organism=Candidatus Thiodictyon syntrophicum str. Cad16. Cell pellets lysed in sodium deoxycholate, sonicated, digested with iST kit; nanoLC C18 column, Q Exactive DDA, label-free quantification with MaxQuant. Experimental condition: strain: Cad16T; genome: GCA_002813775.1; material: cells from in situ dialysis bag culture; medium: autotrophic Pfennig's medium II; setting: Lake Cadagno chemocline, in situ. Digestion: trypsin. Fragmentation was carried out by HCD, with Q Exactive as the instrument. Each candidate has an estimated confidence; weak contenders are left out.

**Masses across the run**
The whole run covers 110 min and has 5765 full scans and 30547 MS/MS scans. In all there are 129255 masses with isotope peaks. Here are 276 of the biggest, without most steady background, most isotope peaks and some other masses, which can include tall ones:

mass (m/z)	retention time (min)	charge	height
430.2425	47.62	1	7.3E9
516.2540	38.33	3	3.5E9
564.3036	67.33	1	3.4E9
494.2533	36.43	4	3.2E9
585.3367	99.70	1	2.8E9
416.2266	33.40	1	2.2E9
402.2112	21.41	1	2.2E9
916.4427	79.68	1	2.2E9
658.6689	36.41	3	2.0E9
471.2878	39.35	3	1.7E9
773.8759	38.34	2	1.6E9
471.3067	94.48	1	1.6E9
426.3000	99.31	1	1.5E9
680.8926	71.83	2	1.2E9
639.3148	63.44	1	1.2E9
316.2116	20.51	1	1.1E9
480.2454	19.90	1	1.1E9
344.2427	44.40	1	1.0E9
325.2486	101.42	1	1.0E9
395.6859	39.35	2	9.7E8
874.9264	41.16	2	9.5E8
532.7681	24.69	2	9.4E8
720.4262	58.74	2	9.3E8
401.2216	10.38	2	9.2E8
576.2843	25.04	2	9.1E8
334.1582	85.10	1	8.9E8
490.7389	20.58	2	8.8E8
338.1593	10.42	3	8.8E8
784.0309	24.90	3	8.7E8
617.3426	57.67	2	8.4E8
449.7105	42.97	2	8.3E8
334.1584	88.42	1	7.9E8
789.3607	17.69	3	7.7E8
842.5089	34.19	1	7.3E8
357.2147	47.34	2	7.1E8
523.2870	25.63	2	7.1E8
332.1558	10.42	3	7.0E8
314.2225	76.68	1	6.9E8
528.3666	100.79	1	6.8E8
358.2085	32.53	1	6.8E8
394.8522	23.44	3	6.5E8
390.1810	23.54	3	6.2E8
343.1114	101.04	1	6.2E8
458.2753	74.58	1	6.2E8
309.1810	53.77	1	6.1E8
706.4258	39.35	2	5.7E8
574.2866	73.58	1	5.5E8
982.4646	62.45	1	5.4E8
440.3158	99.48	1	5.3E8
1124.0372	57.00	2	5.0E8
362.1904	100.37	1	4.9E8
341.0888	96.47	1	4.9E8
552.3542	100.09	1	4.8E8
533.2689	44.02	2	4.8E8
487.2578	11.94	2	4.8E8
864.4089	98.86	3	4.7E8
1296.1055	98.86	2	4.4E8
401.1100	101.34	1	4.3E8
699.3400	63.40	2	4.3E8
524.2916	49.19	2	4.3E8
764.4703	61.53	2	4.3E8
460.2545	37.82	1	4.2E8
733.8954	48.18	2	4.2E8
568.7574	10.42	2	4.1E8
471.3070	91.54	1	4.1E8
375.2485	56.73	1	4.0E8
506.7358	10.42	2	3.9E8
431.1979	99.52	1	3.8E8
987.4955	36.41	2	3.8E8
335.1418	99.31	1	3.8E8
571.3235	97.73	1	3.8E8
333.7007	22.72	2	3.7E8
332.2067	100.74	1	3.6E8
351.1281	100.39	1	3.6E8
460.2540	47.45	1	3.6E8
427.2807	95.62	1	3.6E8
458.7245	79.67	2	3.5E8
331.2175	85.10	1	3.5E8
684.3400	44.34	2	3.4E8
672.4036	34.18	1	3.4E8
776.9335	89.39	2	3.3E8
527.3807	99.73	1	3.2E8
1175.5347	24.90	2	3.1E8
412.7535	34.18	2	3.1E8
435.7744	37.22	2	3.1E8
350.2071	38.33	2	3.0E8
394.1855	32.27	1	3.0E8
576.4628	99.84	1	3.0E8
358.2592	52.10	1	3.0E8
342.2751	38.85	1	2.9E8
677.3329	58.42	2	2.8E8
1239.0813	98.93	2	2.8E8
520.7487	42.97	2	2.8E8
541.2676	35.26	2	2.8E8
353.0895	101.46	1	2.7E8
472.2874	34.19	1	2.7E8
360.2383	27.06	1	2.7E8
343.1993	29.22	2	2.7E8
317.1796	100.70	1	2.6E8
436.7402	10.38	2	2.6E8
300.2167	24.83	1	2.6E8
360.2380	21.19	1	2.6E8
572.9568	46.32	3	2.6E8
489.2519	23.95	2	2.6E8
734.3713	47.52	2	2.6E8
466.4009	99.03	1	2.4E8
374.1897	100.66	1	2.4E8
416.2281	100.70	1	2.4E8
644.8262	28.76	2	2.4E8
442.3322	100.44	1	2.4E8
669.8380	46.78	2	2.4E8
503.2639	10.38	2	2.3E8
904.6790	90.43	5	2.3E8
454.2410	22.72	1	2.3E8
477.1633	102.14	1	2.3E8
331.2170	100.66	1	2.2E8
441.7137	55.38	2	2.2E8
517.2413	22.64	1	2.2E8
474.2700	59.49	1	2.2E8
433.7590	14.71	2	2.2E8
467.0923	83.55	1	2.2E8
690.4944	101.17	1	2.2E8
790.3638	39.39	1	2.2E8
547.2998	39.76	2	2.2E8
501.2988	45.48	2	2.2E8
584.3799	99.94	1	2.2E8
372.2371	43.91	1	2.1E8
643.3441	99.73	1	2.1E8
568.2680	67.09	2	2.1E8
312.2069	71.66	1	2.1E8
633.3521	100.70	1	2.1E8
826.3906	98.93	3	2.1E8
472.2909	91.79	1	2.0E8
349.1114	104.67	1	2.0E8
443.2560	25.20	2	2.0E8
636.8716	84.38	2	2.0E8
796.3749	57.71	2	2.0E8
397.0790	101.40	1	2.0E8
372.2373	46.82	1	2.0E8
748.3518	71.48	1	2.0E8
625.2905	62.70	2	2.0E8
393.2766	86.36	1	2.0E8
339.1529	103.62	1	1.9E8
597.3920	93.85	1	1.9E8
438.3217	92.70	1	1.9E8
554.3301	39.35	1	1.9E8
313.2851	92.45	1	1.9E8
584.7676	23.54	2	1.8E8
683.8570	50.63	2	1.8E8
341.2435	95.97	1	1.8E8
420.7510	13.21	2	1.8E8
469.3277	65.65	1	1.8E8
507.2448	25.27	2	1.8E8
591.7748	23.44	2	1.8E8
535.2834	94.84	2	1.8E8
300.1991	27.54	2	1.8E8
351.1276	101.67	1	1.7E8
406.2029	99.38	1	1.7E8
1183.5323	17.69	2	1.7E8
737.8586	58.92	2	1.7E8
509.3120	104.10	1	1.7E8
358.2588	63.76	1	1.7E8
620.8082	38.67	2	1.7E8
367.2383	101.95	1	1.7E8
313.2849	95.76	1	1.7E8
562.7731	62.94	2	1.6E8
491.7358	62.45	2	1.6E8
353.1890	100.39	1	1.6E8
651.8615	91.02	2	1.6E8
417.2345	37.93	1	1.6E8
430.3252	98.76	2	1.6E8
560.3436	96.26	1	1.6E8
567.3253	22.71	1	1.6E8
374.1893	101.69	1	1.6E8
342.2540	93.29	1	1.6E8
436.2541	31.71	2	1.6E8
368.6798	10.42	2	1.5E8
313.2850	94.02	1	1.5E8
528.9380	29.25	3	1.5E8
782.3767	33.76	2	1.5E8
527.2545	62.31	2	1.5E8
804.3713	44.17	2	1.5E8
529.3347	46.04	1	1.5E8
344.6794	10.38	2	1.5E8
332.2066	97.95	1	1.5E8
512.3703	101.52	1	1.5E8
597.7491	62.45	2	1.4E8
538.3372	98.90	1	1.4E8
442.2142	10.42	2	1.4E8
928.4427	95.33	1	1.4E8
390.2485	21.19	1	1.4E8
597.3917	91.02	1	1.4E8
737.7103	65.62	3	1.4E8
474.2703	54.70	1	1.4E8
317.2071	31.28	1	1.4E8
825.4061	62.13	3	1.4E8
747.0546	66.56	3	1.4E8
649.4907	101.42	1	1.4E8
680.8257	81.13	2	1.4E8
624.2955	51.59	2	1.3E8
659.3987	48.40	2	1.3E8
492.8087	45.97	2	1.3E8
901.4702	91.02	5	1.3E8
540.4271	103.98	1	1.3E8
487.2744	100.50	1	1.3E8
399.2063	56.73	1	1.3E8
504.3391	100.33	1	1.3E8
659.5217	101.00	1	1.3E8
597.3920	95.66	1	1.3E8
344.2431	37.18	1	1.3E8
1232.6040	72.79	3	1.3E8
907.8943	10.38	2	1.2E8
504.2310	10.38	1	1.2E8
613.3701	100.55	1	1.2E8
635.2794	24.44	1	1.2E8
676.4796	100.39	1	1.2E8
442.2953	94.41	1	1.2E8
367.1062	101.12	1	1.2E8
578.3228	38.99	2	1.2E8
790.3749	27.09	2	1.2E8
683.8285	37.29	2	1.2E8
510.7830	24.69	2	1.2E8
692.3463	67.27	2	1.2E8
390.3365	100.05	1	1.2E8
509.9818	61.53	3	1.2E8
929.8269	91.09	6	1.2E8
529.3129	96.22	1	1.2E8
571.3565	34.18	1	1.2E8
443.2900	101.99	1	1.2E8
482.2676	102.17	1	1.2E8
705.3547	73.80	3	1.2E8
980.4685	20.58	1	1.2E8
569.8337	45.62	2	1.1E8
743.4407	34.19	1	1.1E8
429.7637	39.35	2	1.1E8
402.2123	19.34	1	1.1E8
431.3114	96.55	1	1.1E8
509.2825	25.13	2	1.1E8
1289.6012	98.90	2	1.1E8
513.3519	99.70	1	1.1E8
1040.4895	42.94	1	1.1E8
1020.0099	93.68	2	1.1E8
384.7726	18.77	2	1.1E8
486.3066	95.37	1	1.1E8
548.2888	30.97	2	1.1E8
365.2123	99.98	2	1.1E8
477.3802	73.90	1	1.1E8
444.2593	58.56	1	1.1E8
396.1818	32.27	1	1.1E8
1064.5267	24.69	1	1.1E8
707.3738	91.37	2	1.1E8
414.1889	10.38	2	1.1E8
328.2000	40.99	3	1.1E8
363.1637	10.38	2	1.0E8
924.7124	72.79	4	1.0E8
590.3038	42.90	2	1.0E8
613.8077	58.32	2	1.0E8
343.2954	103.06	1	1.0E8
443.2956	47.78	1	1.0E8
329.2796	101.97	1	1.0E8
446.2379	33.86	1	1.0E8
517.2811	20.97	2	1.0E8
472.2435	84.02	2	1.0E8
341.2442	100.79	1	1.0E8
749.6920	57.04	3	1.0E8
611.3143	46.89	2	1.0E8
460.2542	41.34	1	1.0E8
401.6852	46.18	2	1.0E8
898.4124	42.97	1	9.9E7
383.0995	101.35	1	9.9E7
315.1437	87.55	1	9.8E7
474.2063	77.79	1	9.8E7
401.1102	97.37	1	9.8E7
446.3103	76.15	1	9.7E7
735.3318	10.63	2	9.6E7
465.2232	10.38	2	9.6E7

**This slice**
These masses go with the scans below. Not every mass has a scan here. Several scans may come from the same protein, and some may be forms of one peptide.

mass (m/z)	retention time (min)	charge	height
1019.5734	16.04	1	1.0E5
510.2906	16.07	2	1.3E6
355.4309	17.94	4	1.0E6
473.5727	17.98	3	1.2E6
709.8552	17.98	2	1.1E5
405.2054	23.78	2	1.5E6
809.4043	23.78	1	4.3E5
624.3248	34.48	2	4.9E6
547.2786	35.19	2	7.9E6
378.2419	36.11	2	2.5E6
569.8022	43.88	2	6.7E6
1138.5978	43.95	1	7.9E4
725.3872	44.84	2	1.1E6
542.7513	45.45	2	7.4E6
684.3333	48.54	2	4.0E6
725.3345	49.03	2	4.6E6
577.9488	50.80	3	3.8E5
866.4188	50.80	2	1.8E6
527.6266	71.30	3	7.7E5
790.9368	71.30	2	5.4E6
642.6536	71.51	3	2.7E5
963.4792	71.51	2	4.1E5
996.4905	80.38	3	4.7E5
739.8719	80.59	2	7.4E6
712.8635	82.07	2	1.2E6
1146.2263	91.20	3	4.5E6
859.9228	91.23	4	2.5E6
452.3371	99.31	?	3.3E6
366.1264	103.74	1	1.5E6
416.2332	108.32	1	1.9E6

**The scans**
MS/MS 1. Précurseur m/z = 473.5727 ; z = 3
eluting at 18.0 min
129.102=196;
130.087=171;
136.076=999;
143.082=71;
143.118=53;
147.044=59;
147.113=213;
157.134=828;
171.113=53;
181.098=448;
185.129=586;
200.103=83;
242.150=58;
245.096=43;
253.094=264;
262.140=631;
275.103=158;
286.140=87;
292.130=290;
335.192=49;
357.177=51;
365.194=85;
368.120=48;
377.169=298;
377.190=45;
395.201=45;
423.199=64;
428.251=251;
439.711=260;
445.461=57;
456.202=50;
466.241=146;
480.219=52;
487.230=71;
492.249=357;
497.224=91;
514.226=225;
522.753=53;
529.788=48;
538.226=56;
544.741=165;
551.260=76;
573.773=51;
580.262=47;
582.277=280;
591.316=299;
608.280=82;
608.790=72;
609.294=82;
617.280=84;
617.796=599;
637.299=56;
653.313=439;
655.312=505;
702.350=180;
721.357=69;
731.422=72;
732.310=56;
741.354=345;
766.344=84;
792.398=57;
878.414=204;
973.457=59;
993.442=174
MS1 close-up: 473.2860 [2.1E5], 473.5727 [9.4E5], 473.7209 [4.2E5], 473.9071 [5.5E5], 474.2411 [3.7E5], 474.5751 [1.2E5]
Best match: LAAGLDHGGIHDDK
Conf.: 0.99
Protein: CARDB domain-containing protein (THSYN_09635, A0A2K8UGR2, Candidatus Thiodictyon)
Assigned peaks:
147.11,y1+
262.14,y2+
377.17,y3+
514.23,y4+
741.35,y7+
878.41,y8+
439.71,y8++
993.44,y9+
497.22,y9++
582.28,y11++
617.80,y12++
653.31,y13++
185.13,b2+
792.40,b9+
129.10,y1-H2O+
130.09,y1-NH3+
608.79,y12-H2O++
157.13,a2+
143.08,int(AA)
143.12,int(GL-CO)
171.11,int(GL)
200.10,int(AAG)
242.15,int(AGL)
253.09,int(DH)
286.14,int(GLD)
357.18,int(AGLD)
365.19,int(HGGI)
368.12,int(HDD)
423.20,int(GLDH)
609.29,y12-H2O++ isotope

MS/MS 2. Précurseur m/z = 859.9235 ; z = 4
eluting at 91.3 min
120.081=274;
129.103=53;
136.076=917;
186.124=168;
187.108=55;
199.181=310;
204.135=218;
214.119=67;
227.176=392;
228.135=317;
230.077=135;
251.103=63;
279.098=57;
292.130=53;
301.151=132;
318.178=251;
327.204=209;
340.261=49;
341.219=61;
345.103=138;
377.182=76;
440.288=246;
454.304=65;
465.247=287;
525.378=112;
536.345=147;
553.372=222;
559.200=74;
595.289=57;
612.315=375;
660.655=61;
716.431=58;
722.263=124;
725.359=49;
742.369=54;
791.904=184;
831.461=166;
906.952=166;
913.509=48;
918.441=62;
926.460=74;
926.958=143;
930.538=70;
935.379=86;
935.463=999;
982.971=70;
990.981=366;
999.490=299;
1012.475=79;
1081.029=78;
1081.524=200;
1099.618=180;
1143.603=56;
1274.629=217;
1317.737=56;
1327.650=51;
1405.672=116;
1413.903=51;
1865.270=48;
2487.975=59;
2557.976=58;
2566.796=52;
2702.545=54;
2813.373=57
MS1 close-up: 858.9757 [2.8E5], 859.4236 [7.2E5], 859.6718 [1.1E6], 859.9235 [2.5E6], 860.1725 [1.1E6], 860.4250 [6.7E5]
Best match: LLINVYDVDNDYQGTEVRPEQDFVFFNGK via the M+2 peak
Conf.: 0.99
Protein: CARDB domain-containing protein (THSYN_09635, A0A2K8UGR2, Candidatus Thiodictyon)
Assigned peaks:
204.14,y2+
318.18,y3+
465.25,y4+
612.32,y5+
742.37,y12++
791.90,y13++
906.95,y15++
935.46,y16++
999.49,y17++
1081.03,y18++
227.18,b2+
340.26,b3+
454.30,b4+
553.37,b5+
716.43,b6+
831.46,b7+
930.54,b8+
1274.63,b11+
129.10,y1-H2O+
186.12,y2-H2O+
187.11,y2-NH3+
301.15,y3-NH3+
595.29,y5-NH3+
926.46,y16-H2O++
926.96,y16-NH3++
990.98,y17-NH3++
536.35,b5-NH3+
913.51,b8-NH3+
199.18,a2+
525.38,a5+
214.12,int(NV)
228.14,int(IN)
230.08,int(DN)
251.10,int(YD-CO)
279.10,int(YD)
292.13,int(YQ)
327.20,int(INV)
341.22,int(LIN)
345.10,int(DND)
377.18,int(NVY)
440.29,int(LINV)
120.08,immonium F
136.08,immonium Y
1081.52,y18++ isotope

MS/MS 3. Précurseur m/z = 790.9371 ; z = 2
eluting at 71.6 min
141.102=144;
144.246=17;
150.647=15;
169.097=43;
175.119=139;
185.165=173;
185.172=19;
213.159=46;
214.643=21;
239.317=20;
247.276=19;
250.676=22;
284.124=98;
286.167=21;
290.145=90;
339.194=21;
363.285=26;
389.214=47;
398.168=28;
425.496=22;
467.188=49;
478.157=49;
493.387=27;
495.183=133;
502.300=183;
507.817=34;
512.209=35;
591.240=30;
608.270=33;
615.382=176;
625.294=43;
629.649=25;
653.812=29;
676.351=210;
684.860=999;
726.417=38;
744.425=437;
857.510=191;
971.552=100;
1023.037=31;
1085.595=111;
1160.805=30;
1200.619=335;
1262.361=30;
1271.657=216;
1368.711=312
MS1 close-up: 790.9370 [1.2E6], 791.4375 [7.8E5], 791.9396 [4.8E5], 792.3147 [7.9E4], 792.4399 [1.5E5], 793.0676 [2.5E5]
Best match: IVPADNNIEILVDR
Conf.: 0.99
Protein: CARDB domain-containing protein (THSYN_09635, A0A2K8UGR2, Candidatus Thiodictyon)
Assigned peaks:
175.12,y1+
290.15,y2+
389.21,y3+
502.30,y4+
615.38,y5+
744.43,y6+
857.51,y7+
971.55,y8+
1085.60,y9+
1200.62,y10+
1271.66,y11+
1368.71,y12+
684.86,y12++
213.16,b2+
726.42,y6-H2O+
676.35,y12-NH3++
185.17,a2+
141.10,int(PA-CO)
169.10,int(PA)
284.12,int(PAD)
398.17,int(PADN)
512.21,int(PADNN)
625.29,int(PADNNI)

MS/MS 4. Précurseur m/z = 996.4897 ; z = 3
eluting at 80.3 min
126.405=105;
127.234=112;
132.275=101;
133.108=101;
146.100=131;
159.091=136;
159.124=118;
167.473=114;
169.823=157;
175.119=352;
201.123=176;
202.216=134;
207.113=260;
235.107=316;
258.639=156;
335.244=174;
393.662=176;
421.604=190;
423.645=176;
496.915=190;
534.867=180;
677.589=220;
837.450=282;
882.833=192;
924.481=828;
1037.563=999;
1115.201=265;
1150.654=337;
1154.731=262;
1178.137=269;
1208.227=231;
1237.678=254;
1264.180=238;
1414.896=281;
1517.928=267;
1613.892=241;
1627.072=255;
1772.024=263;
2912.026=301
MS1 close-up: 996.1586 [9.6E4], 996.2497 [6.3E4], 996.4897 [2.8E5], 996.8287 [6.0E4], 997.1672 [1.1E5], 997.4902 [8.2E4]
Best match: SLSSTEVSQAATQDENTSLISSDAYLIR via the M+1 peak
Conf.: 0.90
Protein: CARDB domain-containing protein (THSYN_09635, A0A2K8UGR2, Candidatus Thiodictyon)
Assigned peaks:
175.12,y1+
837.45,y7+
924.48,y8+
1037.56,y9+
1150.65,y10+
1237.68,y11+
201.12,b2+

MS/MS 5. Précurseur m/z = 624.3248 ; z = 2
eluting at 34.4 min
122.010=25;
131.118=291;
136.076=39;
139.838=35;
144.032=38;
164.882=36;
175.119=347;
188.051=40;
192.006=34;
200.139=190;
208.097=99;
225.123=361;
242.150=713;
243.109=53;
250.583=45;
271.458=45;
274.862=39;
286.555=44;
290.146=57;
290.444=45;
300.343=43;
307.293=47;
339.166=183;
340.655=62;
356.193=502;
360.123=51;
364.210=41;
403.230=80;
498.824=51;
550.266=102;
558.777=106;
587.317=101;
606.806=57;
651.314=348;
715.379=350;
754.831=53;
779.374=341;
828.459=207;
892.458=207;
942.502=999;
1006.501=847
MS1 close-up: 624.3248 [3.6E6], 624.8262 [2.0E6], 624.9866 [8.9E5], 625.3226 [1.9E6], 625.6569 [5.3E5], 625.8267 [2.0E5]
Best match: LQNIQTM[Oxidation]IDR
Conf.: 0.99
Protein: CARDB domain-containing protein (THSYN_09635, A0A2K8UGR2, Candidatus Thiodictyon)
Assigned peaks:
175.12,y1+
290.15,y2+
403.23,y3+
550.27,y4+
651.31,y5+
779.37,y6+
892.46,y7+
1006.50,y8+
242.15,b2+
356.19,b3+
587.32,y5-CH4SO+
715.38,y6-CH4SO+
828.46,y7-CH4SO+
942.50,y8-CH4SO+
558.78,y9-H2O++
225.12,b2-NH3+
339.17,b3-NH3+
243.11,int(QN)

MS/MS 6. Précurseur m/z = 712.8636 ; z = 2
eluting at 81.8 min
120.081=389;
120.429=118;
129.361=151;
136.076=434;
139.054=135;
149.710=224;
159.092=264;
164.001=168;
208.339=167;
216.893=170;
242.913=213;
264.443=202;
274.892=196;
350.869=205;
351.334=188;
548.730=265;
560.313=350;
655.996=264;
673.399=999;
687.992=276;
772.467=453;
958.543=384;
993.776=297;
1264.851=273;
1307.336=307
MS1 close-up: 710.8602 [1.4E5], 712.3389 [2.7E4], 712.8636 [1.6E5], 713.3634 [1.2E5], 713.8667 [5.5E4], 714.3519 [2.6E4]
Best match: STYDWVISQIGR
Conf.: 0.90
Protein: CARDB domain-containing protein (THSYN_09635, A0A2K8UGR2, Candidatus Thiodictyon)
Assigned peaks:
560.31,y5+
673.40,y6+
772.47,y7+
958.54,y8+
136.08,immonium Y
159.09,immonium W

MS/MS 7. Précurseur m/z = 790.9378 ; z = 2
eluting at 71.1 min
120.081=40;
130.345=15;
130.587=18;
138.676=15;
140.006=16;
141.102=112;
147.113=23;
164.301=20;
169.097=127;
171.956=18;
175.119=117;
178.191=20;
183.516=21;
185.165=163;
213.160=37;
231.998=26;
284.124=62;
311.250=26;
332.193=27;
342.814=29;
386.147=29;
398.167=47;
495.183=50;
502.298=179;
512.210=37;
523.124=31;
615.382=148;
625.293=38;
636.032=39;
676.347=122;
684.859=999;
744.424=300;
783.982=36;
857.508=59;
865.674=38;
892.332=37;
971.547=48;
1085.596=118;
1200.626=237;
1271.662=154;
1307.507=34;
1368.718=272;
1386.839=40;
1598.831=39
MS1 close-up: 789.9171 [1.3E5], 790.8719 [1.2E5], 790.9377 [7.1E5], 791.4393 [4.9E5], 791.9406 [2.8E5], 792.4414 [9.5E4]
The same precursor as scan 3. Shared peaks include scan 3's y6+, y7+, y8+, y9+, y10+, y11+, y12+ and y12++.
Best match: IVPADNNIEILVDR
Conf.: 0.99
Protein: CARDB domain-containing protein (THSYN_09635, A0A2K8UGR2, Candidatus Thiodictyon)
Assigned peaks:
175.12,y1+
502.30,y4+
615.38,y5+
744.42,y6+
857.51,y7+
971.55,y8+
1085.60,y9+
1200.63,y10+
1271.66,y11+
1368.72,y12+
684.86,y12++
213.16,b2+
676.35,y12-NH3++
185.17,a2+
141.10,int(PA-CO)
169.10,int(PA)
284.12,int(PAD)
398.17,int(PADN)
512.21,int(PADNN)
625.29,int(PADNNI)

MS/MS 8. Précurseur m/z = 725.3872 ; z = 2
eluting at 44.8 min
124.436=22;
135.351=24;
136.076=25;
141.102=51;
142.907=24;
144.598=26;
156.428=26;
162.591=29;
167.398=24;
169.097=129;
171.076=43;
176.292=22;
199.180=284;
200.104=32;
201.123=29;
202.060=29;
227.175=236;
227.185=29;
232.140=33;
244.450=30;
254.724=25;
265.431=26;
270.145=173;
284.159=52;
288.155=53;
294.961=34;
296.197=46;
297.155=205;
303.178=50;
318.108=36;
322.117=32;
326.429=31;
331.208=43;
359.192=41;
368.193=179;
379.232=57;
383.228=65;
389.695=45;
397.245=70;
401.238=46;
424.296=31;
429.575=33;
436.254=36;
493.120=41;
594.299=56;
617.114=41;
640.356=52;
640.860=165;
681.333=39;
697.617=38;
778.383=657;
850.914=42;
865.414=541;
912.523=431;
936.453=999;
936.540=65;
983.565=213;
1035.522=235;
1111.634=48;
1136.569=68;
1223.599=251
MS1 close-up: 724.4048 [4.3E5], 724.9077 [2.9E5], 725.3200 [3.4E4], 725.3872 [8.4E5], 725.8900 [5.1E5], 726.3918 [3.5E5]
Best match: LLSTVASPSGAYAGR
Conf.: 0.99
Protein: CARDB domain-containing protein (THSYN_09635, A0A2K8UGR2, Candidatus Thiodictyon)
Assigned peaks:
232.14,y2+
303.18,y3+
594.30,y6+
681.33,y7+
778.38,y8+
389.70,y8++
865.41,y9+
936.45,y10+
1035.52,y11+
1136.57,y12+
1223.60,y13+
227.18,b2+
296.20,b3-H2O+
397.25,b4-H2O+
199.18,a2+
201.12,int(LS)
270.15,int(STV-H2O)
288.16,int(STV)
359.19,int(STVA)
401.24,int(LSTV)
136.08,immonium Y

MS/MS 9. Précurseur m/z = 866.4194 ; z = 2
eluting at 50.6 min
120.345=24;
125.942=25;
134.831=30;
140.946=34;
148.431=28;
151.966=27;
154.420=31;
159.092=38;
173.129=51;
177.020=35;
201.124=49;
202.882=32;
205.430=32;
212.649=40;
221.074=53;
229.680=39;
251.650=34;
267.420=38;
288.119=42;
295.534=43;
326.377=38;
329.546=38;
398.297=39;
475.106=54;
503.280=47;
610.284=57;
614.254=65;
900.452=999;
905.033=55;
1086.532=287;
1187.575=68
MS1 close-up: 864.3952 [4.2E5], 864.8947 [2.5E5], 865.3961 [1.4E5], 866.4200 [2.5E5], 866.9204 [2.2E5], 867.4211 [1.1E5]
Best match: SIGGETTWPEATNVNR
Conf.: 0.90
Protein: CARDB domain-containing protein (THSYN_09635, A0A2K8UGR2, Candidatus Thiodictyon)
Assigned peaks:
900.45,y8+
1086.53,y9+
1187.58,y10+
201.12,b2+
173.13,a2+
288.12,int(GET)
159.09,immonium W

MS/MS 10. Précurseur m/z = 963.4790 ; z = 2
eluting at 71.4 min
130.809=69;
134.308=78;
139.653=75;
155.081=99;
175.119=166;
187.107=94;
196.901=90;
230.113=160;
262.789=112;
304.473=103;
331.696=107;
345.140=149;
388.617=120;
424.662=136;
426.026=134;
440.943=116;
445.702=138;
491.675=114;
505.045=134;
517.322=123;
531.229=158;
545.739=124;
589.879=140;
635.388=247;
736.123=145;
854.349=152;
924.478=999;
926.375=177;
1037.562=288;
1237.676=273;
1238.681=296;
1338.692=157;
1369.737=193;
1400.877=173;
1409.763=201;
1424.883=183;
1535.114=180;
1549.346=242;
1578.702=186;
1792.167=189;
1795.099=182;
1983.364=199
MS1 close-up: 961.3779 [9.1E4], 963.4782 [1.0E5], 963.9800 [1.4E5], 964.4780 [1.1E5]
Best match: TQDENTSLISSDAYLIR
Conf.: 0.90
Protein: CARDB domain-containing protein (THSYN_09635, A0A2K8UGR2, Candidatus Thiodictyon)
Assigned peaks:
175.12,y1+
635.39,y5+
924.48,y8+
1037.56,y9+
1237.68,y11+
230.11,b2+
345.14,b3+
1238.68,y11+ isotope

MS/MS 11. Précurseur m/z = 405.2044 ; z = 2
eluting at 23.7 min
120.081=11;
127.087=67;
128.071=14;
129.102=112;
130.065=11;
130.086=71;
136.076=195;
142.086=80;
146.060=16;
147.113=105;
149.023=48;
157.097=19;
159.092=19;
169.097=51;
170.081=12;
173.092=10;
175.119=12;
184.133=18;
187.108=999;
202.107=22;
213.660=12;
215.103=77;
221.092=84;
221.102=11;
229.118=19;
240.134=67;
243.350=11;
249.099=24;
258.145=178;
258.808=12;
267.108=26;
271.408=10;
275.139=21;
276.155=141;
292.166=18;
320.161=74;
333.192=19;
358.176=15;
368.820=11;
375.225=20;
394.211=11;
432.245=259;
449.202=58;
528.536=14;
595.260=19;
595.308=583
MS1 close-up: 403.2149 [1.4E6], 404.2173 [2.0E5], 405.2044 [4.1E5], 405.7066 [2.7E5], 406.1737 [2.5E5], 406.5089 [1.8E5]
Best match: DVYGVEK
Conf.: 0.99
Protein: CARDB domain-containing protein (THSYN_09635, A0A2K8UGR2, Candidatus Thiodictyon)
Assigned peaks:
147.11,y1+
276.16,y2+
375.23,y3+
432.25,y4+
595.31,y5+
215.10,b2+
129.10,y1-H2O+
130.09,y1-NH3+
258.15,y2-H2O+
187.11,a2+
157.10,int(GV)
221.09,int(YG)
229.12,int(VE)
320.16,int(VYG)
449.20,int(YGVE)
136.08,immonium Y

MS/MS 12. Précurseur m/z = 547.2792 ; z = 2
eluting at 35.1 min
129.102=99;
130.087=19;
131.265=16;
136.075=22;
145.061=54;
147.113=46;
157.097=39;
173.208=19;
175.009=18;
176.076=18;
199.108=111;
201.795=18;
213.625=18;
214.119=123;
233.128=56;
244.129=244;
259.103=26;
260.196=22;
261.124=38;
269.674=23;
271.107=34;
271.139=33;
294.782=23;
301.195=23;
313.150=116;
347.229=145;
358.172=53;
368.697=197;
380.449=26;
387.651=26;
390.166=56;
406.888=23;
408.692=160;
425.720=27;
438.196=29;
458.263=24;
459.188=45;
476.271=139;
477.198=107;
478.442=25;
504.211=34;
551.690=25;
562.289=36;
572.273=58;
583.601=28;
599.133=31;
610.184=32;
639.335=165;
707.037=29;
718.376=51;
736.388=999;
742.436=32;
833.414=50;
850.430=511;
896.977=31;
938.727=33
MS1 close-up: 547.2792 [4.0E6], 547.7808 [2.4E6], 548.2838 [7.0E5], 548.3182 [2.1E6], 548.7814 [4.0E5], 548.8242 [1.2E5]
Best match: SGVNPYESLK
Conf.: 0.99
Protein: CARDB domain-containing protein (THSYN_09635, A0A2K8UGR2, Candidatus Thiodictyon)
Assigned peaks:
147.11,y1+
260.20,y2+
347.23,y3+
476.27,y4+
639.34,y5+
736.39,y6+
368.70,y6++
850.43,y7+
425.72,y7++
145.06,b2+
244.13,b3+
358.17,b4+
129.10,y1-H2O+
130.09,y1-NH3+
458.26,y4-H2O+
718.38,y6-H2O+
438.20,b5-NH3+
157.10,int(GV)
214.12,int(VN)
233.13,int(PY-CO)
261.12,int(PY)
271.14,int(GVN)
390.17,int(PYE)
477.20,int(PYES)
504.21,int(NPYE)
136.08,immonium Y

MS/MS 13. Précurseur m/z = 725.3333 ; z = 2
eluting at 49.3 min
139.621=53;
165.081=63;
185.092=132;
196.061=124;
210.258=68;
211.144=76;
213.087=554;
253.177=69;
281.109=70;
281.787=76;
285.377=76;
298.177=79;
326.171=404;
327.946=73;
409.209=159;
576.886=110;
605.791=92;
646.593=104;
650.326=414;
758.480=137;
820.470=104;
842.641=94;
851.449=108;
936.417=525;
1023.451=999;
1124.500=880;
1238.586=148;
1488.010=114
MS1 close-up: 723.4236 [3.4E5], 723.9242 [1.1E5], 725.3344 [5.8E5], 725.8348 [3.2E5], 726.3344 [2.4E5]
Best match: DPLTSGNDTWSTR
Conf.: 0.90
Protein: CARDB domain-containing protein (THSYN_09635, A0A2K8UGR2, Candidatus Thiodictyon)
Assigned peaks:
650.33,y5+
936.42,y8+
1023.45,y9+
1124.50,y10+
213.09,b2+
326.17,b3+
409.21,b4-H2O+
185.09,a2+
298.18,a3+
211.14,int(PL)

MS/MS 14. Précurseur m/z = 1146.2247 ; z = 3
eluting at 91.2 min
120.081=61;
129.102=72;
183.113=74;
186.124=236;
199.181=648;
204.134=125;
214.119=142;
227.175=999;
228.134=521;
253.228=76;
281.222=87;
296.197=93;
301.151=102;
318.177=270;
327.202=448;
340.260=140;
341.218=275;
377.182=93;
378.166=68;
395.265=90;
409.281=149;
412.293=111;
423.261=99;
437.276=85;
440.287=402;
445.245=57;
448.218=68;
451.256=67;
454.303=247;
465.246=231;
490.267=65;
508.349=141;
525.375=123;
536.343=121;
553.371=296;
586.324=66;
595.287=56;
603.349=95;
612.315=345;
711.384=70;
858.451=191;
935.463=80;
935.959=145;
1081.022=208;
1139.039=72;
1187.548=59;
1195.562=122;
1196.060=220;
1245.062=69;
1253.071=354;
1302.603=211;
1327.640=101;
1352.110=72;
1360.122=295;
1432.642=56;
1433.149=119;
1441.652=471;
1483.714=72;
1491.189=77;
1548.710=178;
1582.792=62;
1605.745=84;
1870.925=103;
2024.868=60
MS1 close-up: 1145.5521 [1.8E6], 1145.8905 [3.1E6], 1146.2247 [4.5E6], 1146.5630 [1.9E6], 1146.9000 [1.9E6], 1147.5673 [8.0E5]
Best match: LLINVYDVDNDYQGTEVRPEQDFVFFNGK via the M+2 peak
Conf.: 0.99
Protein: CARDB domain-containing protein (THSYN_09635, A0A2K8UGR2, Candidatus Thiodictyon)
Assigned peaks:
204.13,y2+
318.18,y3+
465.25,y4+
612.32,y5+
711.38,y6+
858.45,y7+
1327.64,y11+
1582.79,y13+
935.46,y16++
1081.02,y18++
1195.56,y20++
1253.07,y21++
1302.60,y22++
1360.12,y23++
1441.65,y24++
1491.19,y25++
227.18,b2+
340.26,b3+
454.30,b4+
553.37,b5+
129.10,y1-H2O+
186.12,y2-H2O+
301.15,y3-NH3+
448.22,y4-NH3+
595.29,y5-NH3+
1432.64,y24-H2O++
1433.15,y24-NH3++
437.28,b4-NH3+
536.34,b5-NH3+
1548.71,b13-NH3+
1605.75,b14-NH3+
199.18,a2+
525.38,a5+
214.12,int(NV)
228.13,int(IN)
327.20,int(INV)
341.22,int(LIN)
377.18,int(NVY)
378.17,int(VYD)
440.29,int(LINV)
490.27,int(INVY)
120.08,immonium F
935.96,y16++ isotope
1196.06,y20++ isotope

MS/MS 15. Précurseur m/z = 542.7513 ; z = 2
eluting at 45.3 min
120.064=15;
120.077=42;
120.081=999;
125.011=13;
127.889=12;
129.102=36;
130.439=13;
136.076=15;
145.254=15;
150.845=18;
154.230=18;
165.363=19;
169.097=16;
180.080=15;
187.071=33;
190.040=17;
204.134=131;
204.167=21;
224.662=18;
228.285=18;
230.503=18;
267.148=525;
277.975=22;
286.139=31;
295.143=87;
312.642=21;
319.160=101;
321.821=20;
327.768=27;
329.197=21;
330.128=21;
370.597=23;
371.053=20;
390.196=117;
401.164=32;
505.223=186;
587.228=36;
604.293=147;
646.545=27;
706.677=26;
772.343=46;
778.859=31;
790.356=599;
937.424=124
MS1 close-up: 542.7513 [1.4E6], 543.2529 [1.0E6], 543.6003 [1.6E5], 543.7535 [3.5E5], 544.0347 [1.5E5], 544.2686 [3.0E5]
Best match: FFGEVDADGK
Conf.: 0.99
Protein: CARDB domain-containing protein (THSYN_09635, A0A2K8UGR2, Candidatus Thiodictyon)
Assigned peaks:
204.13,y2+
319.16,y3+
390.20,y4+
505.22,y5+
604.29,y6+
790.36,y8+
937.42,y9+
295.14,b2+
129.10,y1-H2O+
772.34,y8-H2O+
267.15,a2+
187.07,int(GE)
286.14,int(GEV)
401.16,int(GEVD)
120.08,immonium F

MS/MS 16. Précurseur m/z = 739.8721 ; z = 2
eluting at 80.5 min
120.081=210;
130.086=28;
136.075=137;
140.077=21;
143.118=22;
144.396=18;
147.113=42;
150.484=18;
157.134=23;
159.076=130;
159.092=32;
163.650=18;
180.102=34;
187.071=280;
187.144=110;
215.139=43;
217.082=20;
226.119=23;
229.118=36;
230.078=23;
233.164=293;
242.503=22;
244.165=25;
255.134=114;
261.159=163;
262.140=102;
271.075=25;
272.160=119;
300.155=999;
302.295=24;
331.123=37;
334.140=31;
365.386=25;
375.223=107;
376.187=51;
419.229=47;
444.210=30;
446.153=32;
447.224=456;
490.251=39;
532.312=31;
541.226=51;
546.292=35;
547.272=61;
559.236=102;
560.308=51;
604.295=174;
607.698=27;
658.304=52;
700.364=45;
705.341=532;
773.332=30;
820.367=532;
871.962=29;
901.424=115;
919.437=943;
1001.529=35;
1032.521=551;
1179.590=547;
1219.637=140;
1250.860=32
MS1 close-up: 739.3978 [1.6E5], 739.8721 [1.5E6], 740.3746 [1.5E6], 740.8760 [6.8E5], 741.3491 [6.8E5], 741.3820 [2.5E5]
Best match: DAIFIVDTGGDLDK
Conf.: 0.99
Protein: CARDB domain-containing protein (THSYN_09635, A0A2K8UGR2, Candidatus Thiodictyon)
Assigned peaks:
147.11,y1+
262.14,y2+
375.22,y3+
490.25,y4+
547.27,y5+
604.30,y6+
705.34,y7+
820.37,y8+
919.44,y9+
1032.52,y10+
1179.59,y11+
187.07,b2+
300.16,b3+
447.22,b4+
560.31,b5+
130.09,y1-NH3+
901.42,y9-H2O+
159.08,a2+
272.16,a3+
419.23,a4+
532.31,a5+
217.08,int(DT)
229.12,int(DL)
230.08,int(GGD)
233.16,int(IF-CO)
261.16,int(IF)
331.12,int(DTGG)
120.08,immonium F

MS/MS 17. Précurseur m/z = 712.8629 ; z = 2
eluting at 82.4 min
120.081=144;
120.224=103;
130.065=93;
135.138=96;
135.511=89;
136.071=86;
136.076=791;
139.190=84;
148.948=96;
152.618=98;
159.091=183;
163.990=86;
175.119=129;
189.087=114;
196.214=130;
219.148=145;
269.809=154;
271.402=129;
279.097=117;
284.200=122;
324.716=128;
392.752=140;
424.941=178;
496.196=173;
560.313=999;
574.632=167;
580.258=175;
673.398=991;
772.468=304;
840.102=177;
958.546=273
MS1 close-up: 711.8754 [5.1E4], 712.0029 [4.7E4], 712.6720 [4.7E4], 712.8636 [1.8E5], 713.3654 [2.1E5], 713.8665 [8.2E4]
The same precursor as scan 6. The peaks in common include scan 6's y5+, y6+, y7+ and y8+.
Best match: STYDWVISQIGR
Conf.: 0.99
Protein: CARDB domain-containing protein (THSYN_09635, A0A2K8UGR2, Candidatus Thiodictyon)
Assigned peaks:
175.12,y1+
560.31,y5+
673.40,y6+
772.47,y7+
958.55,y8+
189.09,b2+
279.10,int(YD)
136.08,immonium Y
159.09,immonium W

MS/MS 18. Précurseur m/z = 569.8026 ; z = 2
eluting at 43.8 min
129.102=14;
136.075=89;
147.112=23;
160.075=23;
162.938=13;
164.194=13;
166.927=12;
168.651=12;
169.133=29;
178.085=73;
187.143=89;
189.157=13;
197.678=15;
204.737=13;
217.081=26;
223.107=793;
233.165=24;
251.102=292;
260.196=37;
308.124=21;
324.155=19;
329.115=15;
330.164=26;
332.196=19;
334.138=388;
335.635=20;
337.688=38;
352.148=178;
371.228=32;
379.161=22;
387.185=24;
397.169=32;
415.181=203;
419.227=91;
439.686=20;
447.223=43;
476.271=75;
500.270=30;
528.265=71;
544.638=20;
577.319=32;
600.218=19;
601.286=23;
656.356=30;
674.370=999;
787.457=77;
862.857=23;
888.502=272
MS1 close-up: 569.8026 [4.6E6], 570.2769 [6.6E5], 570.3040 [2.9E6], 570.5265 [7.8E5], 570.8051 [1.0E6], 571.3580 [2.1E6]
Best match: SYTIPTSEIK
Conf.: 0.99
Protein: CARDB domain-containing protein (THSYN_09635, A0A2K8UGR2, Candidatus Thiodictyon)
Assigned peaks:
147.11,y1+
260.20,y2+
476.27,y4+
577.32,y5+
674.37,y6+
337.69,y6++
787.46,y7+
888.50,y8+
251.10,b2+
352.15,b3+
129.10,y1-H2O+
371.23,y3-H2O+
656.36,y6-H2O+
334.14,b3-H2O+
447.22,b4-H2O+
223.11,a2+
324.16,a3+
217.08,int(SE)
330.16,int(SEI)
415.18,int(PTSE)
528.27,int(PTSEI)
136.08,immonium Y

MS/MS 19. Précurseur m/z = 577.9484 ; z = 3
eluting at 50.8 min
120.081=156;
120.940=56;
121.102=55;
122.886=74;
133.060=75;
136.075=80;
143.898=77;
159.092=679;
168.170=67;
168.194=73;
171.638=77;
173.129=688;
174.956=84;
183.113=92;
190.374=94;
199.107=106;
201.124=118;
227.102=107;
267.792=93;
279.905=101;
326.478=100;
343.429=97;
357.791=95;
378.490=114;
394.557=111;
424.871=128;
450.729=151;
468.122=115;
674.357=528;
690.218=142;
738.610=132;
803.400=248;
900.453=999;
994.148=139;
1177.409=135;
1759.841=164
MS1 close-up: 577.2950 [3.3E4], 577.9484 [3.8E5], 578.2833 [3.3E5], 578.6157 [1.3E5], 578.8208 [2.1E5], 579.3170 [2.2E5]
Best match: SIGGETTWPEATNVNR
Conf.: 0.90
Protein: CARDB domain-containing protein (THSYN_09635, A0A2K8UGR2, Candidatus Thiodictyon)
Assigned peaks:
674.36,y6+
803.40,y7+
900.45,y8+
450.73,y8++
201.12,b2+
183.11,b2-H2O+
173.13,a2+
199.11,int(PE-CO)
227.10,int(PE)
159.09,immonium W

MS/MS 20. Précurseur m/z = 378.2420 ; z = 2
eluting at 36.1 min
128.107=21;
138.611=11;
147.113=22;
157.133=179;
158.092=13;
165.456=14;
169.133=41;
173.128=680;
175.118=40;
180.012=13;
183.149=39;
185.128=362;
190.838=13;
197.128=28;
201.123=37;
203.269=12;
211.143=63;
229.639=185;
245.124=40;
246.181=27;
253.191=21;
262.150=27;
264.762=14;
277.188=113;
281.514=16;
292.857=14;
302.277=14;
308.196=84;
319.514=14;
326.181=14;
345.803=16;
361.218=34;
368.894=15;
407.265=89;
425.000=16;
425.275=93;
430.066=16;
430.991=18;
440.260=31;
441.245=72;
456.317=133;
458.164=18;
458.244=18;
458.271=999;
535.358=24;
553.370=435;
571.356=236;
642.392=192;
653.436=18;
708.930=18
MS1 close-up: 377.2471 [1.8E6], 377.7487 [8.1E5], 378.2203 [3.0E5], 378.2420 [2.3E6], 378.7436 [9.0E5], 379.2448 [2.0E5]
Best match: IAIPVSR
Conf.: 0.99
Protein: CARDB domain-containing protein (THSYN_09635, A0A2K8UGR2, Candidatus Thiodictyon)
Assigned peaks:
175.12,y1+
262.15,y2+
361.22,y3+
458.27,y4+
229.64,y4++
571.36,y5+
642.39,y6+
185.13,b2+
158.09,y1-NH3+
245.12,y2-NH3+
440.26,y4-H2O+
441.25,y4-NH3+
157.13,a2+
169.13,int(PV-CO)
183.15,int(IP-CO)
197.13,int(PV)
211.14,int(IP)

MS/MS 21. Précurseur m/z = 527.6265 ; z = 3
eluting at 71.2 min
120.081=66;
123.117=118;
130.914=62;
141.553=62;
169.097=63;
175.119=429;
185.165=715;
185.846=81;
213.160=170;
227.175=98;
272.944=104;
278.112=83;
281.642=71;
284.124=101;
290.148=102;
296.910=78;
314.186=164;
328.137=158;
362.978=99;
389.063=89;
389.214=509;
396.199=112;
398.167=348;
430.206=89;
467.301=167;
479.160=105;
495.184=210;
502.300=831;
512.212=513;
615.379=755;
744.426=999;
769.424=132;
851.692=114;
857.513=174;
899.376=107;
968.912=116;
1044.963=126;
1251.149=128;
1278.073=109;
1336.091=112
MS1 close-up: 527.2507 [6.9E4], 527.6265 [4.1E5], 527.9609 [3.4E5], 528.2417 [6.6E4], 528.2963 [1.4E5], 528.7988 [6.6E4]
Same neutral mass as scan 3, at another charge and at about the same time. Shared peaks include scan 3's b2+, y1+, y2+, y3+, y4+, y5+, y6+ and y7+.
Best match: IVPADNNIEILVDR
Conf.: 0.99
Protein: CARDB domain-containing protein (THSYN_09635, A0A2K8UGR2, Candidatus Thiodictyon)
Assigned peaks:
175.12,y1+
290.15,y2+
389.21,y3+
502.30,y4+
615.38,y5+
744.43,y6+
857.51,y7+
213.16,b2+
185.17,a2+
169.10,int(PA)
227.18,int(IL)
284.12,int(PAD)
398.17,int(PADN)
512.21,int(PADNN)

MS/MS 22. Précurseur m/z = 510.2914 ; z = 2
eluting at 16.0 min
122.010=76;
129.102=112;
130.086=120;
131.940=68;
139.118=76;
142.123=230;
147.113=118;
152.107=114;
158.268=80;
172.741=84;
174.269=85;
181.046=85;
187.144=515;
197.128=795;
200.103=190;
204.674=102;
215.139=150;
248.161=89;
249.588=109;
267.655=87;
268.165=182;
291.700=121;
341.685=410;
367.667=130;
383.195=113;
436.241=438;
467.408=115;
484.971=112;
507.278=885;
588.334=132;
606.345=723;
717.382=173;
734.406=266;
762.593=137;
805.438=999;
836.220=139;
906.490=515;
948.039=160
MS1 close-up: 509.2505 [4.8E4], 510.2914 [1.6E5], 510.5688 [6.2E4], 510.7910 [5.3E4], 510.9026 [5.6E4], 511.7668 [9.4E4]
Best match: LTAQVASTTK
Conf.: 0.99
Protein: CARDB domain-containing protein (THSYN_09635, A0A2K8UGR2, Candidatus Thiodictyon)
Assigned peaks:
147.11,y1+
248.16,y2+
436.24,y4+
507.28,y5+
606.35,y6+
734.41,y7+
805.44,y8+
906.49,y9+
215.14,b2+
129.10,y1-H2O+
130.09,y1-NH3+
588.33,y6-H2O+
717.38,y7-NH3+
197.13,b2-H2O+
268.17,b3-H2O+
187.14,a2+
200.10,int(AQ)

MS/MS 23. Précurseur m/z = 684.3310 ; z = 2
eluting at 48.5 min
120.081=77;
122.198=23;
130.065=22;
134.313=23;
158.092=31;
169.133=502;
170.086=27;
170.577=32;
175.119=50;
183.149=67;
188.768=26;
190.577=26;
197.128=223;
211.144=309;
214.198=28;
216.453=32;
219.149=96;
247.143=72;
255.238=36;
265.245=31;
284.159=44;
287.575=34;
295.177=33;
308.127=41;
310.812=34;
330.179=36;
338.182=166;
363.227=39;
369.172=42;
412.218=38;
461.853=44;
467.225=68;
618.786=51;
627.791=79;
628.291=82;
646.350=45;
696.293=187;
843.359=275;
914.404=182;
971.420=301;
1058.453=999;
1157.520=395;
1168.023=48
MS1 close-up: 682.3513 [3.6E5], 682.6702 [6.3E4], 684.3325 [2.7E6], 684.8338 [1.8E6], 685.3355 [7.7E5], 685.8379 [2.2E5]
Best match: IPVSGAFNDEYR
Conf.: 0.99
Protein: CARDB domain-containing protein (THSYN_09635, A0A2K8UGR2, Candidatus Thiodictyon)
Assigned peaks:
175.12,y1+
338.18,y2+
467.23,y3+
696.29,y5+
843.36,y6+
914.40,y7+
971.42,y8+
1058.45,y9+
1157.52,y10+
627.79,y11++
211.14,b2+
158.09,y1-NH3+
618.79,y11-H2O++
183.15,a2+
169.13,int(PV-CO)
197.13,int(PV)
284.16,int(PVS)
412.22,int(PVSGA)
120.08,immonium F
628.29,y11++ isotope

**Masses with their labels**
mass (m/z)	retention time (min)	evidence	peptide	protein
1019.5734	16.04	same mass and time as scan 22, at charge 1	LTAQVASTTK	CARDB domain-containing protein (A0A2K8UGR2)
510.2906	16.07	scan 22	LTAQVASTTK	CARDB domain-containing protein (A0A2K8UGR2)
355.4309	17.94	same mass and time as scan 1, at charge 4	LAAGLDHGGIHDDK	CARDB domain-containing protein (A0A2K8UGR2)
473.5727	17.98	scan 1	LAAGLDHGGIHDDK	CARDB domain-containing protein (A0A2K8UGR2)
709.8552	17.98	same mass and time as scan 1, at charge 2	LAAGLDHGGIHDDK	CARDB domain-containing protein (A0A2K8UGR2)
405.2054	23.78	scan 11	DVYGVEK	CARDB domain-containing protein (A0A2K8UGR2)
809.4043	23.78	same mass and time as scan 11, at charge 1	DVYGVEK	CARDB domain-containing protein (A0A2K8UGR2)
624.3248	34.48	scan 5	LQNIQTM[Oxidation]IDR	CARDB domain-containing protein (A0A2K8UGR2)
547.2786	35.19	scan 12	SGVNPYESLK	CARDB domain-containing protein (A0A2K8UGR2)
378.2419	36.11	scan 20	IAIPVSR	CARDB domain-containing protein (A0A2K8UGR2)
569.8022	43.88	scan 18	SYTIPTSEIK	CARDB domain-containing protein (A0A2K8UGR2)
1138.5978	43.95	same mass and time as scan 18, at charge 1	SYTIPTSEIK	CARDB domain-containing protein (A0A2K8UGR2)
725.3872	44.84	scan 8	LLSTVASPSGAYAGR	CARDB domain-containing protein (A0A2K8UGR2)
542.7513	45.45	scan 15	FFGEVDADGK	CARDB domain-containing protein (A0A2K8UGR2)
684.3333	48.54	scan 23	IPVSGAFNDEYR	CARDB domain-containing protein (A0A2K8UGR2)
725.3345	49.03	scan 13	DPLTSGNDTWSTR	CARDB domain-containing protein (A0A2K8UGR2)
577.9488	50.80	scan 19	SIGGETTWPEATNVNR	CARDB domain-containing protein (A0A2K8UGR2)
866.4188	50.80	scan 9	SIGGETTWPEATNVNR	CARDB domain-containing protein (A0A2K8UGR2)
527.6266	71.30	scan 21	IVPADNNIEILVDR	CARDB domain-containing protein (A0A2K8UGR2)
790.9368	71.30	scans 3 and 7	IVPADNNIEILVDR	CARDB domain-containing protein (A0A2K8UGR2)
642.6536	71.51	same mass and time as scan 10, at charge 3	TQDENTSLISSDAYLIR	CARDB domain-containing protein (A0A2K8UGR2)
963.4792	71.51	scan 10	TQDENTSLISSDAYLIR	CARDB domain-containing protein (A0A2K8UGR2)
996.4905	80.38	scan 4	SLSSTEVSQAATQDENTSLISSDAYLIR via the M+1 peak	CARDB domain-containing protein (A0A2K8UGR2)
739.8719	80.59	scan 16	DAIFIVDTGGDLDK	CARDB domain-containing protein (A0A2K8UGR2)
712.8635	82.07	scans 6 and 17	STYDWVISQIGR	CARDB domain-containing protein (A0A2K8UGR2)
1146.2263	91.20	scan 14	LLINVYDVDNDYQGTEVRPEQDFVFFNGK via the M+2 peak	CARDB domain-containing protein (A0A2K8UGR2)
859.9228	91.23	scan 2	LLINVYDVDNDYQGTEVRPEQDFVFFNGK via the M+2 peak	CARDB domain-containing protein (A0A2K8UGR2)
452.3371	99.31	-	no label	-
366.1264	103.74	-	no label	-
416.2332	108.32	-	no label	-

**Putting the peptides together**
- Scans 1, 2, 3, 4, 5, 6, 7, 8, 9, 10, 11, 12, 13, 14, 15, 16, 17, 18, 19, 20, 21, 22 and 23: 18 peptides of CARDB domain-containing protein (THSYN_09635, A0A2K8UGR2, Candidatus Thiodictyon). These scans cover residues 42-66, 71-84, 98-124, 133-161, 165-187, 198-211, 293-299, 367-378 and 436-515 of its 1108 residues.